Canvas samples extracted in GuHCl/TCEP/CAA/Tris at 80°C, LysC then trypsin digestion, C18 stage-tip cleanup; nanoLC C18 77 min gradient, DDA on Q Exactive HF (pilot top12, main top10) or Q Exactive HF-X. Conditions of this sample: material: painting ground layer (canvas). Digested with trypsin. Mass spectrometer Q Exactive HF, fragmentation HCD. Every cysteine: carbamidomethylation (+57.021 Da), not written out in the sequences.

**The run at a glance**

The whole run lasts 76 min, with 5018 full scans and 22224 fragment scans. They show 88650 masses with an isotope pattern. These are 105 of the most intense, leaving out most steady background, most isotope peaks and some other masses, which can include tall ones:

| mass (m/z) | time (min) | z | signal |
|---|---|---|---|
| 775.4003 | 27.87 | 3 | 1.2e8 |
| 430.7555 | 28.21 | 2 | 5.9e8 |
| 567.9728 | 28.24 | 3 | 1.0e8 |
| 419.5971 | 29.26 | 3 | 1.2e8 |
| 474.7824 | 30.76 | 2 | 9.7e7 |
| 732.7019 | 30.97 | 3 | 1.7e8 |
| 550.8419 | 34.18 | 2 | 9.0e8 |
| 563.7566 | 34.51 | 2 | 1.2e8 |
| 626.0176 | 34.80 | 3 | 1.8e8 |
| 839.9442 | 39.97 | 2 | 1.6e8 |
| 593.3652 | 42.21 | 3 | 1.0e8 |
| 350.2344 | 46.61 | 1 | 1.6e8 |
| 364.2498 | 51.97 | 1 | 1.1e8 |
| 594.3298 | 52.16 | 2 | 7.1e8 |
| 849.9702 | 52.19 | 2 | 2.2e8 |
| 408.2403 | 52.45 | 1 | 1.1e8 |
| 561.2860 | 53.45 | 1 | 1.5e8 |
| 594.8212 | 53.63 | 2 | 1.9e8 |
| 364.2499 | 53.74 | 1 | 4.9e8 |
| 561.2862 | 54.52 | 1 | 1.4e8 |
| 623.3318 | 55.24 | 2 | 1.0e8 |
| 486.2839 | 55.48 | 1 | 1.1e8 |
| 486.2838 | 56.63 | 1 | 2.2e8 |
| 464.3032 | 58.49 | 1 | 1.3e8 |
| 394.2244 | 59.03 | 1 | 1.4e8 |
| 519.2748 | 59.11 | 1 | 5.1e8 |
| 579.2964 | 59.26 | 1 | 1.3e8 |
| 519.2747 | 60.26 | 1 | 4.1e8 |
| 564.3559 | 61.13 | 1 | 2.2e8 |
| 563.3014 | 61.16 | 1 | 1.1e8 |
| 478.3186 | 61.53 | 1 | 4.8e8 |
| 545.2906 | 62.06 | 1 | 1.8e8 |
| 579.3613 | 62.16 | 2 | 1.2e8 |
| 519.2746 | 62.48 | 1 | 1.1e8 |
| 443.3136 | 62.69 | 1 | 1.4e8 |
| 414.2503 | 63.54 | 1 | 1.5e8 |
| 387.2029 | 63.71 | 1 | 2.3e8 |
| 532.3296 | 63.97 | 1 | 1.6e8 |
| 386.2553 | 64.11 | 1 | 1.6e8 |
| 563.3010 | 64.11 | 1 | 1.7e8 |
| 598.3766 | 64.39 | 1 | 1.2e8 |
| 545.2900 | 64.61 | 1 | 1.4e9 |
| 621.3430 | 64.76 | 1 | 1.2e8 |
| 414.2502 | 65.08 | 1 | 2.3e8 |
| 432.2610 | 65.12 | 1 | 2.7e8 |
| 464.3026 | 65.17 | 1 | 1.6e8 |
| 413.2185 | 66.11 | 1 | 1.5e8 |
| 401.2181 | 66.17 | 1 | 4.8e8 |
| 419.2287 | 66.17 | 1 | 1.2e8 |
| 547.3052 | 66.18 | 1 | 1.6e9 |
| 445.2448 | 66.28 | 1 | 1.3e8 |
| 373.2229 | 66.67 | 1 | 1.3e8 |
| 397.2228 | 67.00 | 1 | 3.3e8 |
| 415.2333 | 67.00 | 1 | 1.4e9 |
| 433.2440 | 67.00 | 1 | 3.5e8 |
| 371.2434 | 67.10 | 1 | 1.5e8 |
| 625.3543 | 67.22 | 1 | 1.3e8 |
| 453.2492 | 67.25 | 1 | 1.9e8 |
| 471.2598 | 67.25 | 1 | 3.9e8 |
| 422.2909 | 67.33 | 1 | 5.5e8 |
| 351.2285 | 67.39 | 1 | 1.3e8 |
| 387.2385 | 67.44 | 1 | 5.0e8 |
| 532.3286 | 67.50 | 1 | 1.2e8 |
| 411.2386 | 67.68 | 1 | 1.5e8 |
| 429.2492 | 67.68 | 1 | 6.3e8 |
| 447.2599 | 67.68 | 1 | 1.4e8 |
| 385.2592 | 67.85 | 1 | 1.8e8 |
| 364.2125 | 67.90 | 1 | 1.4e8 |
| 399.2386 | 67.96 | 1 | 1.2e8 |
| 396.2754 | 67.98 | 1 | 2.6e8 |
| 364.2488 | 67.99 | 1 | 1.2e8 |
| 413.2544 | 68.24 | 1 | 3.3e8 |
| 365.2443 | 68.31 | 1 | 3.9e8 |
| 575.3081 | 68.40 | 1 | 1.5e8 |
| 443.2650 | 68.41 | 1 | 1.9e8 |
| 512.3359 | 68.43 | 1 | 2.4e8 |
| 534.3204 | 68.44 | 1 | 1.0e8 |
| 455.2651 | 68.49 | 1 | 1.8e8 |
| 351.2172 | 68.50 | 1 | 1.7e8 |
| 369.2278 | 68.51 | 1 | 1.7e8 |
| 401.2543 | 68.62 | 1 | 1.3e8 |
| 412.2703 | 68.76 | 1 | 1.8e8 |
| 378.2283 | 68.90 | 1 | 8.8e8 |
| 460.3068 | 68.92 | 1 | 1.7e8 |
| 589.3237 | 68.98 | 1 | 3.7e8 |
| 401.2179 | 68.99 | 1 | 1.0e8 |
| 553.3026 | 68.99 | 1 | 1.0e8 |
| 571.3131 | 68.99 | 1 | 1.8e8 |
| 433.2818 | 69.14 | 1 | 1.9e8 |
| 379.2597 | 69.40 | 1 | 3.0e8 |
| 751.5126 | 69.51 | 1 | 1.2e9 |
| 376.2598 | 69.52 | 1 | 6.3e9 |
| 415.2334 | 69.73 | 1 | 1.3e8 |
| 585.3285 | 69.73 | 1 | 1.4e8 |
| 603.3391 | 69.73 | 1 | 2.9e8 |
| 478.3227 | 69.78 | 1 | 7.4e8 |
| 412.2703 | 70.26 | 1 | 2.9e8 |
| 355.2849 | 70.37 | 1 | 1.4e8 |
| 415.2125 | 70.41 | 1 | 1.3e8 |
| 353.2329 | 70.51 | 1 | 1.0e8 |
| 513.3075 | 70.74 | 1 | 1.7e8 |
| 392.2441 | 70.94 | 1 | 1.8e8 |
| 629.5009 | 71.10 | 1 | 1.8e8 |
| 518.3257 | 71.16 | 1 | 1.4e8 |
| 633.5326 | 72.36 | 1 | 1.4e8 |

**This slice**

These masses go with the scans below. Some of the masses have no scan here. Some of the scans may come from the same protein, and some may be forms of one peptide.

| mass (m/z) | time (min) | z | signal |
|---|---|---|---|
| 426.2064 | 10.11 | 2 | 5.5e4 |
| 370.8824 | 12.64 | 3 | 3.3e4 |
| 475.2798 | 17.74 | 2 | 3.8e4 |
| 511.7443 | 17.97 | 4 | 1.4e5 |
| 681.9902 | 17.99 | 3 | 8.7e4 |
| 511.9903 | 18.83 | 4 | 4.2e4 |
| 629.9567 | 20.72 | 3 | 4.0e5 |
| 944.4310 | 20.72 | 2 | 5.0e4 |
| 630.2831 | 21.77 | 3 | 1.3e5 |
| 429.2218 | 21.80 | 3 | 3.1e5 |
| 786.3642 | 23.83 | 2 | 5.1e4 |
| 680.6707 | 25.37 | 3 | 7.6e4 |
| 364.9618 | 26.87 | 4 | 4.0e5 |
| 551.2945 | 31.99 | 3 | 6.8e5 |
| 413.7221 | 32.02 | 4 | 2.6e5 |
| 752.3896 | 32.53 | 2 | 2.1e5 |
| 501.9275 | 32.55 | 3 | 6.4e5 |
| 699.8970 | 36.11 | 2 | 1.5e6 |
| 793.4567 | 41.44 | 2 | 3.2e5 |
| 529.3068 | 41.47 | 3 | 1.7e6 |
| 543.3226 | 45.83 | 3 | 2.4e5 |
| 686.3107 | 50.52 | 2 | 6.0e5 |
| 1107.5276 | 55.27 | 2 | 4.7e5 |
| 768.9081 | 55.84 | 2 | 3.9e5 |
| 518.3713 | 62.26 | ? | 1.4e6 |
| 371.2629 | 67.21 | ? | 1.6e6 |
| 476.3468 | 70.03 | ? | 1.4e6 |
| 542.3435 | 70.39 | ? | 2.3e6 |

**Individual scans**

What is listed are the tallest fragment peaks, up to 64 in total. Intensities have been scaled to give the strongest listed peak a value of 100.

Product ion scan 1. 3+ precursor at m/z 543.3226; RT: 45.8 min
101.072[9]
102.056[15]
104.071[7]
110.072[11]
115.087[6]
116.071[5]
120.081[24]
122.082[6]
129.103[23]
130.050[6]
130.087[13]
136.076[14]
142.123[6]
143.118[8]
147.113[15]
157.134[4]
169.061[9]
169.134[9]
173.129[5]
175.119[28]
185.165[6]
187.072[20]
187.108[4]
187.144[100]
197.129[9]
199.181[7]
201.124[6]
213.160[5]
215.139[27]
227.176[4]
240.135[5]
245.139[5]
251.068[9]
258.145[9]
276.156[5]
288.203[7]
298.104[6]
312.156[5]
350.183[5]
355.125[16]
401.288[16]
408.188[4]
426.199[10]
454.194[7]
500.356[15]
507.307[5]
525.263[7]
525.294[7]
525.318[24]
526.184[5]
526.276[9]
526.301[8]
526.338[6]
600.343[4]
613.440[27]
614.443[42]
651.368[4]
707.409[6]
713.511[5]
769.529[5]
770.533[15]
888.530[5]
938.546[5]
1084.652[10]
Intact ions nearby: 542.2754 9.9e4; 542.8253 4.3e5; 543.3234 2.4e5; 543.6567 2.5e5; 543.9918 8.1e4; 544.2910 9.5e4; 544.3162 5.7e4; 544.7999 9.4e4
Labelled peaks: [(147.11, "y1"), (276.16, "y2"), (888.53, "y7"), (1084.65, "y9"), (600.34, "y10²⁺"), (707.41, "y12²⁺"), (215.14, "b2"), (129.10, "y1-H2O"), (130.09, "y1-NH3"), (258.15, "y2-H2O"), (197.13, "b2-H2O"), (187.14, "a2"), (312.16, "internal DPV"), (102.06, "immonium E"), (120.08, "immonium F")]
Hits:
1. TLLTDPVFRPLVEK | highly likely, 90%
Source protein: a variant or close relative of L-ascorbate peroxidase (A0A3B6AR02, Triticum aestivum)
Probably co-isolated: EGEGVLVLLR (2+, m/z 542.83): y1 175.12, b2 187.07, y2 288.20, y3 401.29, y4 500.36, y5 613.44, y7 769.53

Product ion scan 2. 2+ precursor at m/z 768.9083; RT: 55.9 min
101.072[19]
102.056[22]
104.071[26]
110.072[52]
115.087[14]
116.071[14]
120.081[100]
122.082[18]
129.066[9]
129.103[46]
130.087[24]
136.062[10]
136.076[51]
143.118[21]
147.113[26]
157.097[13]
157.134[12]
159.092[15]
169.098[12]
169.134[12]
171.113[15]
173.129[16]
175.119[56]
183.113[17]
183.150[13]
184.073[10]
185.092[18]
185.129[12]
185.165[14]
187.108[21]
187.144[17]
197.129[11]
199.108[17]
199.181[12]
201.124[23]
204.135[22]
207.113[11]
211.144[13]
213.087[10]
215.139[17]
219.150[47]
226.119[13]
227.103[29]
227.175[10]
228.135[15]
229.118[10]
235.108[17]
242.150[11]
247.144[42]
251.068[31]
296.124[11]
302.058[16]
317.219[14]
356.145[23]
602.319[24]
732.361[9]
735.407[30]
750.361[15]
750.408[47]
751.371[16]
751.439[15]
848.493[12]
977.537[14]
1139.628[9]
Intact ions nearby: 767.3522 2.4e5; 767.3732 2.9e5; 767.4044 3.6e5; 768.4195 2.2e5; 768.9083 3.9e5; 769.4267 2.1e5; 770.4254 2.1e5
Labelled peaks: [(147.11, "y1"), (204.14, "y2"), (317.22, "y3"), (735.41, "y7"), (848.49, "y8"), (977.54, "y9"), (602.32, "y11²⁺"), (247.14, "b2"), (129.10, "y1-H2O"), (130.09, "y1-NH3"), (187.11, "y2-NH3"), (1139.63, "y11-CH4SO"), (219.15, "a2"), (356.15, "internal PEE"), (102.06, "immonium E"), (120.08, "immonium F")]
Hits:
1. VFSPEEISAM[+15.9949]ILGK | almost certain, 99%
Source protein: ER molecular chaperone (LOC123135612, R9W6A6, Triticum aestivum)

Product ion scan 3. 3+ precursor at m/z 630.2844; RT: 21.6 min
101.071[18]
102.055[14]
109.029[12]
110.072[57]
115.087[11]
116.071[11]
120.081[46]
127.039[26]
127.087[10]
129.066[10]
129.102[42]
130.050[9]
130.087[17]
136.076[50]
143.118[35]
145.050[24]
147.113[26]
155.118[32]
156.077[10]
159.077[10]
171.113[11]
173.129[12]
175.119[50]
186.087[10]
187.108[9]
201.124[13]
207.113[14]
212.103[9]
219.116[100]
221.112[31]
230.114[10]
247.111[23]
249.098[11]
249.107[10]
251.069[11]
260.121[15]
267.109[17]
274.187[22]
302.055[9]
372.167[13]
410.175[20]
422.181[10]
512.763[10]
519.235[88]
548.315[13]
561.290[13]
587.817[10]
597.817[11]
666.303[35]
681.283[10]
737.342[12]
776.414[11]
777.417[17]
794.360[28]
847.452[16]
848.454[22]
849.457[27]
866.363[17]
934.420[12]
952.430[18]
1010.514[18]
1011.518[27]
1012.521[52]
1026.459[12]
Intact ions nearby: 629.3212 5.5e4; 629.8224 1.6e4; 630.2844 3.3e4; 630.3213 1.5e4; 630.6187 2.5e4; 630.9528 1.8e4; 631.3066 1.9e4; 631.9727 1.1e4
Labelled peaks: [(175.12, "y1"), (422.18, "y3"), (519.24, "y4"), (260.12, "y4²⁺"), (666.30, "y5"), (737.34, "y6"), (794.36, "y7"), (952.43, "y9"), (267.11, "b2"), (212.10, "b4²⁺"), (681.28, "b6"), (866.36, "b8"), (934.42, "y9-H2O"), (249.10, "b2-H2O"), (102.06, "a1"), (230.11, "internal AGT"), (101.07, "immonium Q"), (110.07, "immonium H"), (120.08, "immonium F")]
Hits:
1. EHGVQ[+0.9840]EGQAGTGAFPSCR | highly likely, 90%
2. EHGVQEGQ[+0.9840]AGTGAFPSCR | less likely, 5%
Source protein: Bifunctional inhibitor/plant lipid transfer protein/seed storage helical domain-containing protein (LOC123068799, A0A9R1FFV7, Triticum aestivum)

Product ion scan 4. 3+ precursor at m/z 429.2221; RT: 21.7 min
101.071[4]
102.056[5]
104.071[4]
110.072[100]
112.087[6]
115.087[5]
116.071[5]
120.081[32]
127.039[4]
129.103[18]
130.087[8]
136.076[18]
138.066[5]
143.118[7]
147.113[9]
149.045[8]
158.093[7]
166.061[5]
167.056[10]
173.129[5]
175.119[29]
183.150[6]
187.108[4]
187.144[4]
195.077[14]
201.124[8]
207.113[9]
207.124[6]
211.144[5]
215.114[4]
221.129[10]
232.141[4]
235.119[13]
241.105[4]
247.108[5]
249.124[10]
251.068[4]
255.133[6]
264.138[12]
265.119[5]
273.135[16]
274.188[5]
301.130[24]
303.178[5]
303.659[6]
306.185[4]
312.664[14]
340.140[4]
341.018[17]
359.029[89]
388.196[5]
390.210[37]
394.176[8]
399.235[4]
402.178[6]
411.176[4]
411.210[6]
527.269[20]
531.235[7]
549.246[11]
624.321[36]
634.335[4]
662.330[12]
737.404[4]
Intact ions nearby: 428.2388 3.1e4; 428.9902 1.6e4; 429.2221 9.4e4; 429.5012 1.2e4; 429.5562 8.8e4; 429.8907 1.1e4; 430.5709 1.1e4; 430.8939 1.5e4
Labelled peaks: [(175.12, "y1"), (232.14, "y2"), (303.18, "y3"), (390.21, "y4"), (527.27, "y5"), (264.14, "y5²⁺"), (624.32, "y6"), (312.66, "y6²⁺"), (737.40, "y7"), (301.13, "b2"), (402.18, "b3"), (549.25, "b4"), (662.33, "b5"), (158.09, "y1-NH3"), (215.11, "y2-NH3"), (255.13, "y5-H2O²⁺"), (303.66, "y6-H2O²⁺"), (531.24, "b4-H2O"), (273.14, "a2"), (634.34, "a5"), (183.15, "internal LP-CO"), (207.12, "internal PH-CO"), (211.14, "internal LP"), (221.13, "internal TF-CO"), (235.12, "internal PH"), (247.11, "internal YT-H2O"), (249.12, "internal TF"), (265.12, "internal YT"), (110.07, "immonium H"), (112.09, "immonium R-NH3"), (120.08, "immonium F"), (136.08, "immonium Y")]
Hits:
1. HYTFLPHSAGR | almost certain, 99%
Source protein: Small ribosomal subunit protein uS7c (LOC123068729, A0A9R1JSD6, Triticum aestivum)

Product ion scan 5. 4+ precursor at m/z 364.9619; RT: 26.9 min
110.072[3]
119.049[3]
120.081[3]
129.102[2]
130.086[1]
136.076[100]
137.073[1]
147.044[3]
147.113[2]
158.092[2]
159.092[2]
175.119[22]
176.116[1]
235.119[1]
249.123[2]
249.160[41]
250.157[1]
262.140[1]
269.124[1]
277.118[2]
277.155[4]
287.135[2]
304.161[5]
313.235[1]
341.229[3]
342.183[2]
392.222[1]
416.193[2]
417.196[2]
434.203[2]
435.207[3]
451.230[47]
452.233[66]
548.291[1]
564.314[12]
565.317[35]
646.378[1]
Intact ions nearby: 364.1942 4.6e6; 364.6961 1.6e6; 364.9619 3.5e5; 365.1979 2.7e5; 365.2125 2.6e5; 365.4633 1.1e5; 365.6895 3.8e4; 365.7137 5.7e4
Labelled peaks: nothing assigned
Hits: no confident match

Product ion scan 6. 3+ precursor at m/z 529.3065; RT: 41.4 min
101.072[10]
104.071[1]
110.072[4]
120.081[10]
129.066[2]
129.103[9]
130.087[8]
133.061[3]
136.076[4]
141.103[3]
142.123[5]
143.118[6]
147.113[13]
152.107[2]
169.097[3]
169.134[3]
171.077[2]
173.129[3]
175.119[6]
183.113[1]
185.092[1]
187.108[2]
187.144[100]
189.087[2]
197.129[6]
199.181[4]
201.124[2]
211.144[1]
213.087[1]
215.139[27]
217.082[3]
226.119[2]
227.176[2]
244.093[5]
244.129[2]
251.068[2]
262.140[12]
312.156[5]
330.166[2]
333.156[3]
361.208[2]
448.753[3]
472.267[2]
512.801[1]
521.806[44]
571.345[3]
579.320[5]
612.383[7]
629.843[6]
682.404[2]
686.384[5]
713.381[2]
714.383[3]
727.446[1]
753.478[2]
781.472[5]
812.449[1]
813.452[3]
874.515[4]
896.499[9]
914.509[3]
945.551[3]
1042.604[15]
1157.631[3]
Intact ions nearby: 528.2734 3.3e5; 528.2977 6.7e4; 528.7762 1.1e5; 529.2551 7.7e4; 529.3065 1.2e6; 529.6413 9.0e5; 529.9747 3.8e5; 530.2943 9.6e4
Labelled peaks: [(147.11, "y1"), (262.14, "y2"), (361.21, "y3"), (571.35, "y5"), (727.45, "y6"), (874.52, "y7"), (945.55, "y8"), (1042.60, "y9"), (521.81, "y9²⁺"), (1157.63, "y10"), (579.32, "y10²⁺"), (629.84, "y11²⁺"), (686.38, "y12²⁺"), (215.14, "b2"), (129.10, "y1-H2O"), (130.09, "y1-NH3"), (244.13, "y2-H2O"), (512.80, "y9-H2O²⁺"), (197.13, "b2-H2O"), (187.14, "a2"), (141.10, "internal PA-CO"), (169.10, "internal PA"), (185.09, "internal DP-CO"), (189.09, "internal TD-CO"), (199.18, "internal LL-CO"), (211.14, "internal PL"), (213.09, "internal DP"), (217.08, "internal TD"), (227.18, "internal LL"), (312.16, "internal LTD-H2O"), (330.17, "internal LTD"), (472.27, "internal PAFR"), (682.40, "internal PAFRPL"), (120.08, "immonium F")]
Hits:
1. TLLTDPAFRPLVDK | almost certain, 99%
Source protein: L-ascorbate peroxidase (A0A3B6AR02, Triticum aestivum)

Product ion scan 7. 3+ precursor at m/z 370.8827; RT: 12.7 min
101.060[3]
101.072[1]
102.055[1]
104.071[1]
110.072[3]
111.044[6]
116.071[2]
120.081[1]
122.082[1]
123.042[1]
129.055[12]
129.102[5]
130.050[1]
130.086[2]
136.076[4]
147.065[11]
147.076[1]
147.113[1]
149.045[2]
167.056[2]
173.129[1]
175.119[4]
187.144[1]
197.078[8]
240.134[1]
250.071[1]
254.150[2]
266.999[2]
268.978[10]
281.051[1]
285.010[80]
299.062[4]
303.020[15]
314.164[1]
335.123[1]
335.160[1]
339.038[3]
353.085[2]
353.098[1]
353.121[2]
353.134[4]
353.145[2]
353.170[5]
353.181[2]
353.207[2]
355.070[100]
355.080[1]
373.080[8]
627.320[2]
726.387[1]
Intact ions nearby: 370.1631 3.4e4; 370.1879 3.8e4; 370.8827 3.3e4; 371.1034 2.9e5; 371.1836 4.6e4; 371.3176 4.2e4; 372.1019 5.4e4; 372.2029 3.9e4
Labelled peaks: nothing assigned
Hits: unknown

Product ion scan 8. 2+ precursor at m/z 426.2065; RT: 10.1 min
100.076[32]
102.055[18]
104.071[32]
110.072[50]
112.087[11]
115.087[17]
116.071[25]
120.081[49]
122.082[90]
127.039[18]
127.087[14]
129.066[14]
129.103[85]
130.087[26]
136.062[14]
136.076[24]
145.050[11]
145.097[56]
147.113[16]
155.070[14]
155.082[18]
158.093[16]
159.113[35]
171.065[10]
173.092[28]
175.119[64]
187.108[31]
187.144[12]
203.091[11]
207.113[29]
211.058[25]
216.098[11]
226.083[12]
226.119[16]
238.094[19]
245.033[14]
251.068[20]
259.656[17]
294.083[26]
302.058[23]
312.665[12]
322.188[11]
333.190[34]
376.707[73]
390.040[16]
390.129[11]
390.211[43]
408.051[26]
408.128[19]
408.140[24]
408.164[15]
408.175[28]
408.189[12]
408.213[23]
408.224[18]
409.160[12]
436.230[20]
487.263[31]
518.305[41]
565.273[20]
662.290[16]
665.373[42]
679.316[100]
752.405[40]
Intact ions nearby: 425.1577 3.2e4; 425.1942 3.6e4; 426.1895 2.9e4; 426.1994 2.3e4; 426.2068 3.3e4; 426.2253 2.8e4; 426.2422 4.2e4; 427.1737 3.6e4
Labelled peaks: [(175.12, "y1"), (322.19, "y2"), (436.23, "y3"), (565.27, "y4"), (679.32, "y5"), (173.09, "b2"), (158.09, "y1-NH3"), (662.29, "y5-NH3"), (155.08, "b2-H2O"), (145.10, "a2"), (102.06, "immonium E"), (112.09, "immonium R-NH3"), (120.08, "immonium F")]
Hits:
1. ATNENFR | almost certain, 99%
Source protein: Small ribosomal subunit protein eS4B (RPS4B, P0CX36, Saccharomyces cerevisiae)

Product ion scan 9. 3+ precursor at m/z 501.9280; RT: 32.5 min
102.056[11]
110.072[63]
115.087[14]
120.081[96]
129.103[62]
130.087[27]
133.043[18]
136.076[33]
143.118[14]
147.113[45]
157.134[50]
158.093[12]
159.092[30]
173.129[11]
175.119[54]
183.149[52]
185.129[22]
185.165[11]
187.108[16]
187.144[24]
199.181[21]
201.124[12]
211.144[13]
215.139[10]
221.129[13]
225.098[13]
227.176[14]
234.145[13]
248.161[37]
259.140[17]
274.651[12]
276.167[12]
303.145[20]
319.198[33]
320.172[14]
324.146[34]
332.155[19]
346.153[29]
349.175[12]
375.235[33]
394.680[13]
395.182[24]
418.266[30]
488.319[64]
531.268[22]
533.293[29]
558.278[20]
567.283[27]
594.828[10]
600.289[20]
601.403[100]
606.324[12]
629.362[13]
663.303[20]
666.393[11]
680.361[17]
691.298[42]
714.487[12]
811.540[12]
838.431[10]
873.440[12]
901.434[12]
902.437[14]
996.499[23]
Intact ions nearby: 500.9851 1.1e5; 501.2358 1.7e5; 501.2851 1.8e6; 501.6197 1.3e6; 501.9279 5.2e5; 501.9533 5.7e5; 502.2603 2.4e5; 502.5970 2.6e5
Labelled peaks: [(147.11, "y1"), (248.16, "y2"), (319.20, "y3"), (418.27, "y4"), (533.29, "y5"), (680.36, "y6"), (838.43, "y8"), (996.50, "y10"), (567.28, "y11²⁺"), (185.13, "b2"), (129.10, "y1-H2O"), (130.09, "y1-NH3"), (201.12, "y4-NH3²⁺"), (558.28, "y11-H2O²⁺"), (157.13, "a2"), (395.18, "internal AWH"), (110.07, "immonium H"), (120.08, "immonium F"), (159.09, "immonium W")]
Hits:
1. LAWHSAGTFDVATK | almost certain, 99%
Source protein: L-ascorbate peroxidase (A0A3B6AR02, Triticum aestivum)

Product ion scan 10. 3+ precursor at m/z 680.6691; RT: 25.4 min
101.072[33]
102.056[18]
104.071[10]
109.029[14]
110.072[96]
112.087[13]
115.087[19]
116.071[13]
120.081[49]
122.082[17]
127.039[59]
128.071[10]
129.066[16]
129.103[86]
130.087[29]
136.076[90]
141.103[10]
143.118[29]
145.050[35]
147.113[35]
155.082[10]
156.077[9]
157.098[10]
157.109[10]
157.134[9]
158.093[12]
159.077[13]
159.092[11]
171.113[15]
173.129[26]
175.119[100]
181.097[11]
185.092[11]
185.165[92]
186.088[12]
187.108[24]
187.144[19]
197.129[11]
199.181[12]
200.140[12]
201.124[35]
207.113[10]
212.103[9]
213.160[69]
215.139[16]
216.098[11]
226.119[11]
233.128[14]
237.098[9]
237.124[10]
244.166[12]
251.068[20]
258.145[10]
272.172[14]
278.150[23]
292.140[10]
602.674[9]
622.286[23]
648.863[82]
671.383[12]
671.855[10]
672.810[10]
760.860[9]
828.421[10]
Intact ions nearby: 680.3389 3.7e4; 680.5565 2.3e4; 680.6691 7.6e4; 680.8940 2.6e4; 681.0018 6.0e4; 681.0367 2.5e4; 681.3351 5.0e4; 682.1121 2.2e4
Labelled peaks: nothing assigned
Hits: no confident match

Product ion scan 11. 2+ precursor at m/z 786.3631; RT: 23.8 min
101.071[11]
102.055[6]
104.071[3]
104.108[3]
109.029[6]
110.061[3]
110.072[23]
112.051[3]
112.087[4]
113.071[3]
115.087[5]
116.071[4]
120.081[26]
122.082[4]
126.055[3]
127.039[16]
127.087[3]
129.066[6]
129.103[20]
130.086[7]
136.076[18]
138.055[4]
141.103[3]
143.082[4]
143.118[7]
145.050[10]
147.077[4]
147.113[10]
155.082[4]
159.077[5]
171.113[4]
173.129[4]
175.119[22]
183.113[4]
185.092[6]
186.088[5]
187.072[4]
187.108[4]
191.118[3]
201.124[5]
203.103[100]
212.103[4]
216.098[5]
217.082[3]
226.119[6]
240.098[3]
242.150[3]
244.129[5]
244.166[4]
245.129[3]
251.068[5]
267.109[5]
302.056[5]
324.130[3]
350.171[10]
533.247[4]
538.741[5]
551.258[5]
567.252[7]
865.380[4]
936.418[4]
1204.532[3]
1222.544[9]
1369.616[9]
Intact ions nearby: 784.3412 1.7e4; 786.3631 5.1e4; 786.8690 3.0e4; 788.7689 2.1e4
Labelled peaks: [(203.10, "y2"), (350.17, "y3"), (267.11, "b2"), (324.13, "b3"), (551.26, "b5"), (865.38, "b8"), (936.42, "b9"), (1222.54, "b13"), (1369.62, "b14"), (185.09, "y2-H2O"), (533.25, "b5-H2O"), (538.74, "b11-H2O²⁺"), (567.25, "b12-H2O²⁺"), (1204.53, "b13-H2O"), (102.06, "a1"), (129.07, "internal AG"), (159.08, "internal GT"), (186.09, "internal GQ"), (187.07, "internal EG"), (216.10, "internal GTG"), (245.13, "internal FP"), (101.07, "immonium Q"), (110.07, "immonium H"), (120.08, "immonium F")]
Hits:
1. EHGVQEGQAGTGAFPS | highly likely, 90%
Source protein: Bifunctional inhibitor/plant lipid transfer protein/seed storage helical domain-containing protein (LOC123068799, A0A9R1FFV7, Triticum aestivum)

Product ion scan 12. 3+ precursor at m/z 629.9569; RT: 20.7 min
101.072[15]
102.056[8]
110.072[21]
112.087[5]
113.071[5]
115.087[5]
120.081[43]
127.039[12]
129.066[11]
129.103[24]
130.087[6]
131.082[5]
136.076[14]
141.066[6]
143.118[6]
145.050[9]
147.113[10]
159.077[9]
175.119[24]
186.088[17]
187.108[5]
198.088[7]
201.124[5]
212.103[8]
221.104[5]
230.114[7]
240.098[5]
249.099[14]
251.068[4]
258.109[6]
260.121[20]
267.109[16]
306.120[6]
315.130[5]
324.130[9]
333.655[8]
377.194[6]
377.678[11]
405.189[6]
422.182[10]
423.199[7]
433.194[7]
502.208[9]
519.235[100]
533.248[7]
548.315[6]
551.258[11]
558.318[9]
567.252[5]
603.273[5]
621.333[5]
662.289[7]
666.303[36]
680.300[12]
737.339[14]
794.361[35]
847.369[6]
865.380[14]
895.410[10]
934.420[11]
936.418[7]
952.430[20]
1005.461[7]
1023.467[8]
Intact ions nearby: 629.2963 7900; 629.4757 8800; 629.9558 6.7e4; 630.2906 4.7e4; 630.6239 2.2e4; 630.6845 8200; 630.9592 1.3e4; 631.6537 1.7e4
Relative to scan 3, this peptide measures about 0.98 Da lighter. Recurring here: that scan's y1, y3, y4, y4²⁺, y5, y6, y7 and y9. Moved by the same mass: scan 3's b6 to 680.30, b8 to 865.38.
Labelled peaks: [(175.12, "y1"), (422.18, "y3"), (519.24, "y4"), (260.12, "y4²⁺"), (666.30, "y5"), (333.66, "y5²⁺"), (737.34, "y6"), (794.36, "y7"), (895.41, "y8"), (952.43, "y9"), (1023.47, "y10"), (267.11, "b2"), (324.13, "b3"), (423.20, "b4"), (212.10, "b4²⁺"), (551.26, "b5"), (680.30, "b6"), (865.38, "b8"), (433.19, "b8²⁺"), (936.42, "b9"), (502.21, "y4-NH3"), (934.42, "y9-H2O"), (1005.46, "y10-H2O"), (249.10, "b2-H2O"), (306.12, "b3-H2O"), (405.19, "b4-H2O"), (533.25, "b5-H2O"), (662.29, "b6-H2O"), (847.37, "b8-H2O"), (567.25, "b12-H2O²⁺"), (102.06, "a1"), (129.07, "internal AG"), (131.08, "internal GT-CO"), (141.07, "internal GT-H2O"), (159.08, "internal GT"), (186.09, "internal GQ"), (230.11, "internal AGT"), (240.10, "internal QE-H2O"), (258.11, "internal QE"), (315.13, "internal QEG"), (101.07, "immonium Q"), (110.07, "immonium H"), (112.09, "immonium R-NH3"), (120.08, "immonium F")]
Hits:
1. EHGVQEGQAGTGAFPSCR | almost certain, 99%
Source protein: Bifunctional inhibitor/plant lipid transfer protein/seed storage helical domain-containing protein (LOC123068799, A0A9R1FFV7, Triticum aestivum)

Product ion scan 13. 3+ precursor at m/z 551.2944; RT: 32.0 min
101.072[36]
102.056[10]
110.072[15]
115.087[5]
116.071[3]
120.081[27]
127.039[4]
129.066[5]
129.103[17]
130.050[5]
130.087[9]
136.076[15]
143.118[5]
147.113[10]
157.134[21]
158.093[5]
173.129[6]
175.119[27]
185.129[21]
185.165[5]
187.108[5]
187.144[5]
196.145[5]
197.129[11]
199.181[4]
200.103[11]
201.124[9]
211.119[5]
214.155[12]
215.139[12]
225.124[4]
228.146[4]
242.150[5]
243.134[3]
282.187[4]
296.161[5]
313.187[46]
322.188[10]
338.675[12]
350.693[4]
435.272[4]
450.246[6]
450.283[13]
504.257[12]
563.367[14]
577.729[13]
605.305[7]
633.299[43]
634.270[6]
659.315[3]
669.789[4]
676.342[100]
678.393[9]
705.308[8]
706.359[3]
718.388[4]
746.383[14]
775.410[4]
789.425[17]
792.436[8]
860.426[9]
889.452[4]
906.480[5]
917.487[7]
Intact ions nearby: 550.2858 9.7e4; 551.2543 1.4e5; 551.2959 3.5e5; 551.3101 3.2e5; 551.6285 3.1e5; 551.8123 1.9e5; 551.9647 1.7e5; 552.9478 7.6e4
Labelled peaks: [(147.11, "y1"), (450.28, "y3"), (563.37, "y4"), (282.19, "y4²⁺"), (678.39, "y5"), (792.44, "y6"), (906.48, "y7"), (228.15, "b2"), (504.26, "b4"), (633.30, "b5"), (746.38, "b6"), (860.43, "b7"), (129.10, "y1-H2O"), (130.09, "y1-NH3"), (775.41, "y6-NH3"), (889.45, "y7-NH3"), (211.12, "b2-NH3"), (605.31, "a5"), (718.39, "a6"), (102.06, "immonium E"), (120.08, "immonium F")]
Hits:
1. ARFEELNNDLFRK | almost certain, 99%
Source protein: ER molecular chaperone (LOC123135612, R9W6A6, Triticum aestivum)

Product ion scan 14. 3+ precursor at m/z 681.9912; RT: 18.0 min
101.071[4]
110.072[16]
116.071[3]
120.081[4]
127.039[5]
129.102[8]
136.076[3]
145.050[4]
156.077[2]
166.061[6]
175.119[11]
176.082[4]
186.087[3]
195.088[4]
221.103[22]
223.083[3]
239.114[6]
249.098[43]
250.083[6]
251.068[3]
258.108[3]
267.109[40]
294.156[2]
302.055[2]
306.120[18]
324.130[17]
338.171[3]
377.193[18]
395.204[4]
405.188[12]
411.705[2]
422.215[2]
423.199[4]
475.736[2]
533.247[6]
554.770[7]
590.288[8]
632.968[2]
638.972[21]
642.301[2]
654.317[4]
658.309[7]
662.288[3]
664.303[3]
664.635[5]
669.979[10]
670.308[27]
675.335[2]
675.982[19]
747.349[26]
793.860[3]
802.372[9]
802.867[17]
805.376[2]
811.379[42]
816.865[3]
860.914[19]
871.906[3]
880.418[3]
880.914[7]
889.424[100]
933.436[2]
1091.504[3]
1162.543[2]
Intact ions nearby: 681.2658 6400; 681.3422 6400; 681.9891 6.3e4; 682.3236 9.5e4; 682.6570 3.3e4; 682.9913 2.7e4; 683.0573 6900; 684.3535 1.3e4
Compared with scan 12, the neutral mass is about 156.10 Da heavier. Shared peaks include scan 12's b2, b3, b4 and y1. Shifted by that mass, divided by the ion's charge: that scan's y4 to 675.34 (y5 here), y4²⁺ to 338.17 (y5²⁺ here), y5²⁺ to 411.71 (y6²⁺ here).
Labelled peaks: [(175.12, "y1"), (675.34, "y5"), (338.17, "y5²⁺"), (411.71, "y6²⁺"), (475.74, "y8²⁺"), (554.77, "y10²⁺"), (590.29, "y11²⁺"), (654.32, "y12²⁺"), (747.35, "y14²⁺"), (811.38, "y15²⁺"), (860.91, "y16²⁺"), (889.42, "y17²⁺"), (638.97, "y18³⁺"), (267.11, "b2"), (324.13, "b3"), (423.20, "b4"), (658.31, "y5-NH3"), (805.38, "y6-NH3"), (933.44, "y8-NH3"), (1091.50, "y10-NH3"), (1162.54, "y11-NH3"), (802.37, "y15-H2O²⁺"), (802.87, "y15-NH3²⁺"), (880.42, "y17-H2O²⁺"), (880.91, "y17-NH3²⁺"), (249.10, "b2-H2O"), (306.12, "b3-H2O"), (405.19, "b4-H2O"), (533.25, "b5-H2O"), (662.29, "b6-H2O"), (239.11, "a2"), (395.20, "a4"), (675.98, "parent-H2O³⁺"), (186.09, "internal GQ"), (195.09, "internal HG"), (258.11, "internal QE"), (294.16, "internal HGV"), (422.22, "internal HGVQ"), (101.07, "immonium Q"), (110.07, "immonium H"), (120.08, "immonium F")]
Hits:
1. EHGVQEGQAGTGAFPSCRR | almost certain, 99%
Source protein: Bifunctional inhibitor/plant lipid transfer protein/seed storage helical domain-containing protein (LOC123068799, A0A9R1FFV7, Triticum aestivum)

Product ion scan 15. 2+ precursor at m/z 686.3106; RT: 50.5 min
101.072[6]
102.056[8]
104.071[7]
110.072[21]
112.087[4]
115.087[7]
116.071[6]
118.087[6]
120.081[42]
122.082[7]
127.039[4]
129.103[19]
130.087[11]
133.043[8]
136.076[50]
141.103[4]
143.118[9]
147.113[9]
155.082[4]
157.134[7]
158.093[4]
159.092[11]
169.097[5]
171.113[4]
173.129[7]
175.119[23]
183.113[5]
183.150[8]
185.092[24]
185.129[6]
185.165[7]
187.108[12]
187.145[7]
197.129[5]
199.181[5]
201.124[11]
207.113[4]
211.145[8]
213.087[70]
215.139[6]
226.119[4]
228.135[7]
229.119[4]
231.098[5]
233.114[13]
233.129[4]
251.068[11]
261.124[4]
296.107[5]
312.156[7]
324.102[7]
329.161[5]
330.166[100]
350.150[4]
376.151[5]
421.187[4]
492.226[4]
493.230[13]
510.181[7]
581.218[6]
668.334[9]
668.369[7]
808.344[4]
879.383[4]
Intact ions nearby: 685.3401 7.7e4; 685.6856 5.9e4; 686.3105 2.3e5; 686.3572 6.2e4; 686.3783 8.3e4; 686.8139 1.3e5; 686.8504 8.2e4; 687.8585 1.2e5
Labelled peaks: [(118.09, "y1"), (233.11, "y2"), (330.17, "y3"), (493.23, "y4"), (228.14, "b3"), (808.34, "b7"), (879.38, "b8"), (312.16, "y3-H2O"), (101.07, "a2"), (329.16, "internal WAA"), (376.15, "internal YPD"), (421.19, "internal YWA"), (492.23, "internal YWAA"), (510.18, "internal CYW"), (581.22, "internal CYWA"), (133.04, "immonium C(cam)"), (136.08, "immonium Y"), (159.09, "immonium W")]
Hits:
1. AGVCYWAAYPDV | almost certain, 99%
Source protein: Monomeric alpha-amylase inhibitor (LOC542981, X2KYP9, Triticum aestivum)

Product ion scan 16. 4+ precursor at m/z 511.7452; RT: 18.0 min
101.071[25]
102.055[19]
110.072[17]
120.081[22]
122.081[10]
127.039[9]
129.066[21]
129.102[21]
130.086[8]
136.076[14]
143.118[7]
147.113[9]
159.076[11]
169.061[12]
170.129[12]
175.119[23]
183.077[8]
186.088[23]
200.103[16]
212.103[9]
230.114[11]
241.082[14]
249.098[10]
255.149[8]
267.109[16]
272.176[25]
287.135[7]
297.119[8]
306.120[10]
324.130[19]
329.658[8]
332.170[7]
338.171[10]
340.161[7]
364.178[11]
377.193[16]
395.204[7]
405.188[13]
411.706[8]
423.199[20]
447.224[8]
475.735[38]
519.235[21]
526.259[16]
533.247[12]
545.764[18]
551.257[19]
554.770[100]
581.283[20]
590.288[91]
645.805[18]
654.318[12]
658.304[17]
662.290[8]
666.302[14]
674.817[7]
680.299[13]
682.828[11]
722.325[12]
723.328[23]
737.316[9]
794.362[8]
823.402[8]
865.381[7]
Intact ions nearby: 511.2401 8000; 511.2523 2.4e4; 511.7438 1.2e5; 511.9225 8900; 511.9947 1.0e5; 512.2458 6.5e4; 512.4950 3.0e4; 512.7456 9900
The same neutral mass as scan 14, in a different charge state and at about the same time. The peaks in common include scan 14's b4, y1, y5²⁺, y6²⁺, y8²⁺, y10²⁺, y11²⁺ and y12²⁺.
Labelled peaks: [(175.12, "y1"), (338.17, "y5²⁺"), (411.71, "y6²⁺"), (447.22, "y7²⁺"), (475.74, "y8²⁺"), (526.26, "y9²⁺"), (554.77, "y10²⁺"), (590.29, "y11²⁺"), (654.32, "y12²⁺"), (682.83, "y13²⁺"), (267.11, "b2"), (324.13, "b3"), (423.20, "b4"), (212.10, "b4²⁺"), (551.26, "b5"), (680.30, "b6"), (737.32, "b7"), (865.38, "b8"), (658.30, "y5-NH3"), (329.66, "y5-NH3²⁺"), (545.76, "y10-H2O²⁺"), (581.28, "y11-H2O²⁺"), (645.81, "y12-NH3²⁺"), (249.10, "b2-H2O"), (306.12, "b3-H2O"), (405.19, "b4-H2O"), (533.25, "b5-H2O"), (662.29, "b6-H2O"), (102.06, "a1"), (395.20, "a4"), (129.07, "internal AG"), (159.08, "internal GT"), (186.09, "internal GQ"), (200.10, "internal QA"), (230.11, "internal AGT"), (287.14, "internal AGTG"), (101.07, "immonium Q"), (110.07, "immonium H"), (120.08, "immonium F")]
Hits:
1. EHGVQEGQAGTGAFPSCRR | almost certain, 99%
Source protein: Bifunctional inhibitor/plant lipid transfer protein/seed storage helical domain-containing protein (LOC123068799, A0A9R1FFV7, Triticum aestivum)

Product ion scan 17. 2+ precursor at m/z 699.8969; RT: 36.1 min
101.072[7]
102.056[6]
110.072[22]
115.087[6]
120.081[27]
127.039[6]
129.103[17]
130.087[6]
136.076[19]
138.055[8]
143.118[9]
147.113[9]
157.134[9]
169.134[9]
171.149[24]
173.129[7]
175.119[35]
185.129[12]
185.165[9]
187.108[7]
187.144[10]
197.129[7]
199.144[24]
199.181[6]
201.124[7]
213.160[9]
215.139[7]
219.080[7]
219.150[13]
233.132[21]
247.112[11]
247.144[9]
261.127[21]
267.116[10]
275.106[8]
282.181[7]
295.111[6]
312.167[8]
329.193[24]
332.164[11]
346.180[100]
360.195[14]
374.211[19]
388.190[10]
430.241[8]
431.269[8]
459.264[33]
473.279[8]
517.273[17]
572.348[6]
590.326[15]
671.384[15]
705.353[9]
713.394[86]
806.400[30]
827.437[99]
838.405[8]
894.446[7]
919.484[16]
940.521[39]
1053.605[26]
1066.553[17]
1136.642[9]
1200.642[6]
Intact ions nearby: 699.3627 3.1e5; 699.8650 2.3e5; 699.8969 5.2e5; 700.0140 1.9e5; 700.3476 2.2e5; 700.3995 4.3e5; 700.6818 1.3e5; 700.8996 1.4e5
Labelled peaks: [(175.12, "y1"), (329.19, "y3"), (430.24, "y4"), (517.27, "y5"), (713.39, "y7"), (827.44, "y8"), (940.52, "y9"), (1053.61, "y10"), (1200.64, "y11"), (199.14, "b2"), (346.18, "b3"), (459.26, "b4"), (572.35, "b5"), (312.17, "y3-NH3"), (1136.64, "y11-CH4SO"), (282.18, "b3-CH4SO"), (171.15, "a2"), (431.27, "a4"), (169.13, "internal PV-CO"), (187.11, "internal VS"), (197.13, "internal PV"), (233.13, "internal M[+15.9949]L-CO"), (247.11, "internal VM[+15.9949]"), (261.13, "internal M[+15.9949]L"), (360.20, "internal VM[+15.9949]L"), (374.21, "internal M[+15.9949]LI"), (473.28, "internal VM[+15.9949]LI")]
Hits:
1. VVM[+15.9949]LINPVSTPGR | more likely than not, 75%
2. another sequence or form | less likely, 25%

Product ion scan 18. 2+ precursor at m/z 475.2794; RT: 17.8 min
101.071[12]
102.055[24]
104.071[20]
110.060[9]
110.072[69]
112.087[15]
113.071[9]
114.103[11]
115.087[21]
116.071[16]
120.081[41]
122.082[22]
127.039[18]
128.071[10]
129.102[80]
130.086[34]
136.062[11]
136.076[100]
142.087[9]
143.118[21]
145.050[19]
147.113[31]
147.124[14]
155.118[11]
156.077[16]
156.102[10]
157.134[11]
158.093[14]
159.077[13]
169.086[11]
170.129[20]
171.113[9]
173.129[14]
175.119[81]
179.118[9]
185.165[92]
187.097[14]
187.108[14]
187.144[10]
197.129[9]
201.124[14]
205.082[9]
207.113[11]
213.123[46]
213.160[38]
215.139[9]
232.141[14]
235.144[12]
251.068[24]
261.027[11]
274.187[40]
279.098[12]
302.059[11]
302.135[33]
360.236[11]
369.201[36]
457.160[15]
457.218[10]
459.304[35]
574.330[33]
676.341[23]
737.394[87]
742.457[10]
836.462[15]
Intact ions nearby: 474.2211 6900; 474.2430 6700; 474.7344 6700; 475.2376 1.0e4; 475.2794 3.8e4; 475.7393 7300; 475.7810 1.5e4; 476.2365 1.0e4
Labelled peaks: [(175.12, "y1"), (232.14, "y2"), (360.24, "y3"), (459.30, "y4"), (574.33, "y5"), (737.39, "y6"), (369.20, "y6²⁺"), (836.46, "y7"), (213.16, "b2"), (158.09, "y1-NH3"), (185.17, "a2"), (112.09, "immonium R-NH3"), (136.08, "immonium Y")]
Hits:
1. LVYDVKGR | almost certain, 99%
Source protein: Small ribosomal subunit protein eS4B (RPS4B, P0CX36, Saccharomyces cerevisiae)

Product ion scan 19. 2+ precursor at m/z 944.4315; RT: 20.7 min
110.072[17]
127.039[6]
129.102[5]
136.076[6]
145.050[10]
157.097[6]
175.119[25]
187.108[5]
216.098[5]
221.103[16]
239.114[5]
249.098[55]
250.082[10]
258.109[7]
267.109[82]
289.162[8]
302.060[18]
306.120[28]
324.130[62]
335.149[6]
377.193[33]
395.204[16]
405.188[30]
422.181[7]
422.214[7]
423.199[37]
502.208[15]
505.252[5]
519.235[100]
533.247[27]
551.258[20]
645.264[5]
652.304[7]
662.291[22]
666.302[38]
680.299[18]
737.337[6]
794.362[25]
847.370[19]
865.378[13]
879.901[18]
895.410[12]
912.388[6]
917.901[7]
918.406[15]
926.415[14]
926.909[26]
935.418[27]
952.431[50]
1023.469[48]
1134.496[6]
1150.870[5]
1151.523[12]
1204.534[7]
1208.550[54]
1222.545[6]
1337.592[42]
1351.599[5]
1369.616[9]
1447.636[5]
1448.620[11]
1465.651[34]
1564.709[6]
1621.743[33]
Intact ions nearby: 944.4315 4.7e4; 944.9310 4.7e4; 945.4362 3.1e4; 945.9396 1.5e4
The same neutral mass as scan 12, in a different charge state and at about the same time. The peaks in common include that scan's y3, y4, y5, y6, y7, y8, y9 and y10.
Labelled peaks: [(175.12, "y1"), (335.15, "y2"), (422.18, "y3"), (519.24, "y4"), (666.30, "y5"), (737.34, "y6"), (794.36, "y7"), (895.41, "y8"), (952.43, "y9"), (1023.47, "y10"), (1208.55, "y12"), (1337.59, "y13"), (1465.65, "y14"), (1564.71, "y15"), (1621.74, "y16"), (879.90, "y17²⁺"), (267.11, "b2"), (324.13, "b3"), (423.20, "b4"), (551.26, "b5"), (680.30, "b6"), (865.38, "b8"), (1222.55, "b13"), (1369.62, "b14"), (502.21, "y4-NH3"), (1447.64, "y14-H2O"), (1448.62, "y14-NH3"), (249.10, "b2-H2O"), (306.12, "b3-H2O"), (405.19, "b4-H2O"), (533.25, "b5-H2O"), (662.29, "b6-H2O"), (847.37, "b8-H2O"), (918.41, "b9-H2O"), (1204.53, "b13-H2O"), (1351.60, "b14-H2O"), (239.11, "a2"), (395.20, "a4"), (652.30, "a6"), (935.42, "parent-H2O²⁺"), (129.10, "internal GV-CO"), (157.10, "internal GV"), (216.10, "internal GTG"), (258.11, "internal QE"), (422.21, "internal HGVQ"), (110.07, "immonium H")]
Hits:
1. EHGVQEGQAGTGAFPSCR | almost certain, 99%
Source protein: Bifunctional inhibitor/plant lipid transfer protein/seed storage helical domain-containing protein (LOC123068799, A0A9R1FFV7, Triticum aestivum)

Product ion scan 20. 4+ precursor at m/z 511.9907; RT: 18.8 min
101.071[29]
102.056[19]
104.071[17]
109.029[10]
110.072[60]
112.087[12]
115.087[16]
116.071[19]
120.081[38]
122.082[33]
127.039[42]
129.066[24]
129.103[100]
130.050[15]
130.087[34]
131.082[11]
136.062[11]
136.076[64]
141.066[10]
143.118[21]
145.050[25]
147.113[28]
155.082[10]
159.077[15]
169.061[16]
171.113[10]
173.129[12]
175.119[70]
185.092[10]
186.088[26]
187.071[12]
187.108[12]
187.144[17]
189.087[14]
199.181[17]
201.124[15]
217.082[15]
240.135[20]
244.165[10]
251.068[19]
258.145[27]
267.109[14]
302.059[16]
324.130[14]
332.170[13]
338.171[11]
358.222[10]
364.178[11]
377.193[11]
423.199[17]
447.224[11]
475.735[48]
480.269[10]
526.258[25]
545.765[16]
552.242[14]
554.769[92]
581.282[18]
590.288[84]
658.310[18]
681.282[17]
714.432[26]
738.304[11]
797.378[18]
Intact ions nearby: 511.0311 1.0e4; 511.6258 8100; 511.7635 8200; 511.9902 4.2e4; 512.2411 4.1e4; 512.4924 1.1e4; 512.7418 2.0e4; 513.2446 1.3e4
Relative to scan 14, this peptide measures about 0.98 Da heavier. Recurring here: that scan's b2, b3, b4, y1, y5²⁺, y8²⁺, y10²⁺ and y11²⁺.
Labelled peaks: [(175.12, "y1"), (338.17, "y5²⁺"), (447.22, "y7²⁺"), (475.74, "y8²⁺"), (526.26, "y9²⁺"), (554.77, "y10²⁺"), (590.29, "y11²⁺"), (267.11, "b2"), (324.13, "b3"), (423.20, "b4"), (552.24, "b5"), (681.28, "b6"), (738.30, "b7"), (658.31, "y5-NH3"), (545.77, "y10-H2O²⁺"), (581.28, "y11-H2O²⁺"), (102.06, "a1"), (101.07, "immonium Q"), (110.07, "immonium H"), (112.09, "immonium R-NH3"), (120.08, "immonium F")]
Hits:
1. EHGVQ[+0.9840]EGQAGTGAFPSCRR | almost certain, 98%
Source protein: Bifunctional inhibitor/plant lipid transfer protein/seed storage helical domain-containing protein (LOC123068799, A0A9R1FFV7, Triticum aestivum)

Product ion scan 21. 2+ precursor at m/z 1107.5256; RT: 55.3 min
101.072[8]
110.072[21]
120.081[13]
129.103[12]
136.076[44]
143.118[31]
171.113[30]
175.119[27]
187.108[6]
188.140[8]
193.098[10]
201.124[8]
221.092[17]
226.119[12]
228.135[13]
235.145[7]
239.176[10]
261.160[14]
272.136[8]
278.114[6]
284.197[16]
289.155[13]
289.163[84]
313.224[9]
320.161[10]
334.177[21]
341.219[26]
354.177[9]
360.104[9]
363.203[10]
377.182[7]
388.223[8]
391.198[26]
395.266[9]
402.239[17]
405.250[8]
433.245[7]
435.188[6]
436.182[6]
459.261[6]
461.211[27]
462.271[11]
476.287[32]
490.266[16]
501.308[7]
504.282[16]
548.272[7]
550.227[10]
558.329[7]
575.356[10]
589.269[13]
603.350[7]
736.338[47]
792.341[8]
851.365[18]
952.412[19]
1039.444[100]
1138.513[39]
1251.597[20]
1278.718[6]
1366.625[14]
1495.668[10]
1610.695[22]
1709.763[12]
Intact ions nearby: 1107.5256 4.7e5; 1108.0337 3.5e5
Labelled peaks: nothing assigned
Hits: no confident match

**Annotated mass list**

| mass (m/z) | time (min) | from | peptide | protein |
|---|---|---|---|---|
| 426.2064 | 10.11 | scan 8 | ATNENFR | RPS4B |
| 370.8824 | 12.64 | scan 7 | unassigned | - |
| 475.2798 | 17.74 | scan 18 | LVYDVKGR | RPS4B |
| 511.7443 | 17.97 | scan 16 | EHGVQEGQAGTGAFPSCRR | Bifunctional inhibitor/plant lipid transfer protein/seed storage helical domain-containing protein (A0A9R1FFV7) |
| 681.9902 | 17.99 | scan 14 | EHGVQEGQAGTGAFPSCRR | Bifunctional inhibitor/plant lipid transfer protein/seed storage helical domain-containing protein (A0A9R1FFV7) |
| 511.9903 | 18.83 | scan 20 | EHGVQ[+0.9840]EGQAGTGAFPSCRR | Bifunctional inhibitor/plant lipid transfer protein/seed storage helical domain-containing protein (A0A9R1FFV7) |
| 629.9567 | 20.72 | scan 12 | EHGVQEGQAGTGAFPSCR | Bifunctional inhibitor/plant lipid transfer protein/seed storage helical domain-containing protein (A0A9R1FFV7) |
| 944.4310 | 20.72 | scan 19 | EHGVQEGQAGTGAFPSCR | Bifunctional inhibitor/plant lipid transfer protein/seed storage helical domain-containing protein (A0A9R1FFV7) |
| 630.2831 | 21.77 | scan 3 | EHGVQ[+0.9840]EGQAGTGAFPSCR (site uncertain) | Bifunctional inhibitor/plant lipid transfer protein/seed storage helical domain-containing protein (A0A9R1FFV7) |
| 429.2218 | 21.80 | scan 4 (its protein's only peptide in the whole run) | HYTFLPHSAGR | Small ribosomal subunit protein uS7c (A0A9R1JSD6) (rests on one peptide) |
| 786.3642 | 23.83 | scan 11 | EHGVQEGQAGTGAFPS | Bifunctional inhibitor/plant lipid transfer protein/seed storage helical domain-containing protein (A0A9R1FFV7) |
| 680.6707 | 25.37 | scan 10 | unassigned | - |
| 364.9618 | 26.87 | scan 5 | unassigned | - |
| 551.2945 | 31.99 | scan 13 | ARFEELNNDLFRK | ER molecular chaperone (R9W6A6) |
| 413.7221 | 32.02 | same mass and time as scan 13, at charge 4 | ARFEELNNDLFRK | ER molecular chaperone (R9W6A6) |
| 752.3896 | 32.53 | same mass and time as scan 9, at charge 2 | LAWHSAGTFDVATK | L-ascorbate peroxidase (A0A3B6AR02) |
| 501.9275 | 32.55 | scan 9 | LAWHSAGTFDVATK | L-ascorbate peroxidase (A0A3B6AR02) |
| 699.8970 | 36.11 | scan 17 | VVM[+15.9949]LINPVSTPGR (uncertain) | - |
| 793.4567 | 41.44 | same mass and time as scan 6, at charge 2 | TLLTDPAFRPLVDK | L-ascorbate peroxidase (A0A3B6AR02) |
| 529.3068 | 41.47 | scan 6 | TLLTDPAFRPLVDK | L-ascorbate peroxidase (A0A3B6AR02) |
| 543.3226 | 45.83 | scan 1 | TLLTDPVFRPLVEK | a variant or close relative of L-ascorbate peroxidase (A0A3B6AR02) |
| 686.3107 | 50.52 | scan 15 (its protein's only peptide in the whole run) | AGVCYWAAYPDV | Monomeric alpha-amylase inhibitor (X2KYP9) (rests on one peptide) |
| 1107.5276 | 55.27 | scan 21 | unassigned | - |
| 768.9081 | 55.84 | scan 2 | VFSPEEISAM[+15.9949]ILGK | ER molecular chaperone (R9W6A6) |
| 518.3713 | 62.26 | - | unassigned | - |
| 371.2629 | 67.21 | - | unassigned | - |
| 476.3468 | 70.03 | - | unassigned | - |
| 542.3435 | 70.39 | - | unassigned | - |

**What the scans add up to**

- Scans 1, 6 and 9: 3 peptides of L-ascorbate peroxidase (A0A3B6AR02, Triticum aestivum) or of its close relatives.
- Scans 2 and 13: 2 peptides of ER molecular chaperone (LOC123135612, R9W6A6, Triticum aestivum). These scans cover residues 143-156 and 329-341 of its 665 residues.
- Scans 3, 11, 12, 14, 16, 19 and 20: 3 peptides of Bifunctional inhibitor/plant lipid transfer protein/seed storage helical domain-containing protein (LOC123068799, A0A9R1FFV7, Triticum aestivum). These scans cover residues 97-115 of its 154 residues.
- Scans 8 and 18: 2 peptides of Small ribosomal subunit protein eS4B (RPS4B, P0CX36, Saccharomyces cerevisiae). These scans cover residues 94-108 of its 261 residues.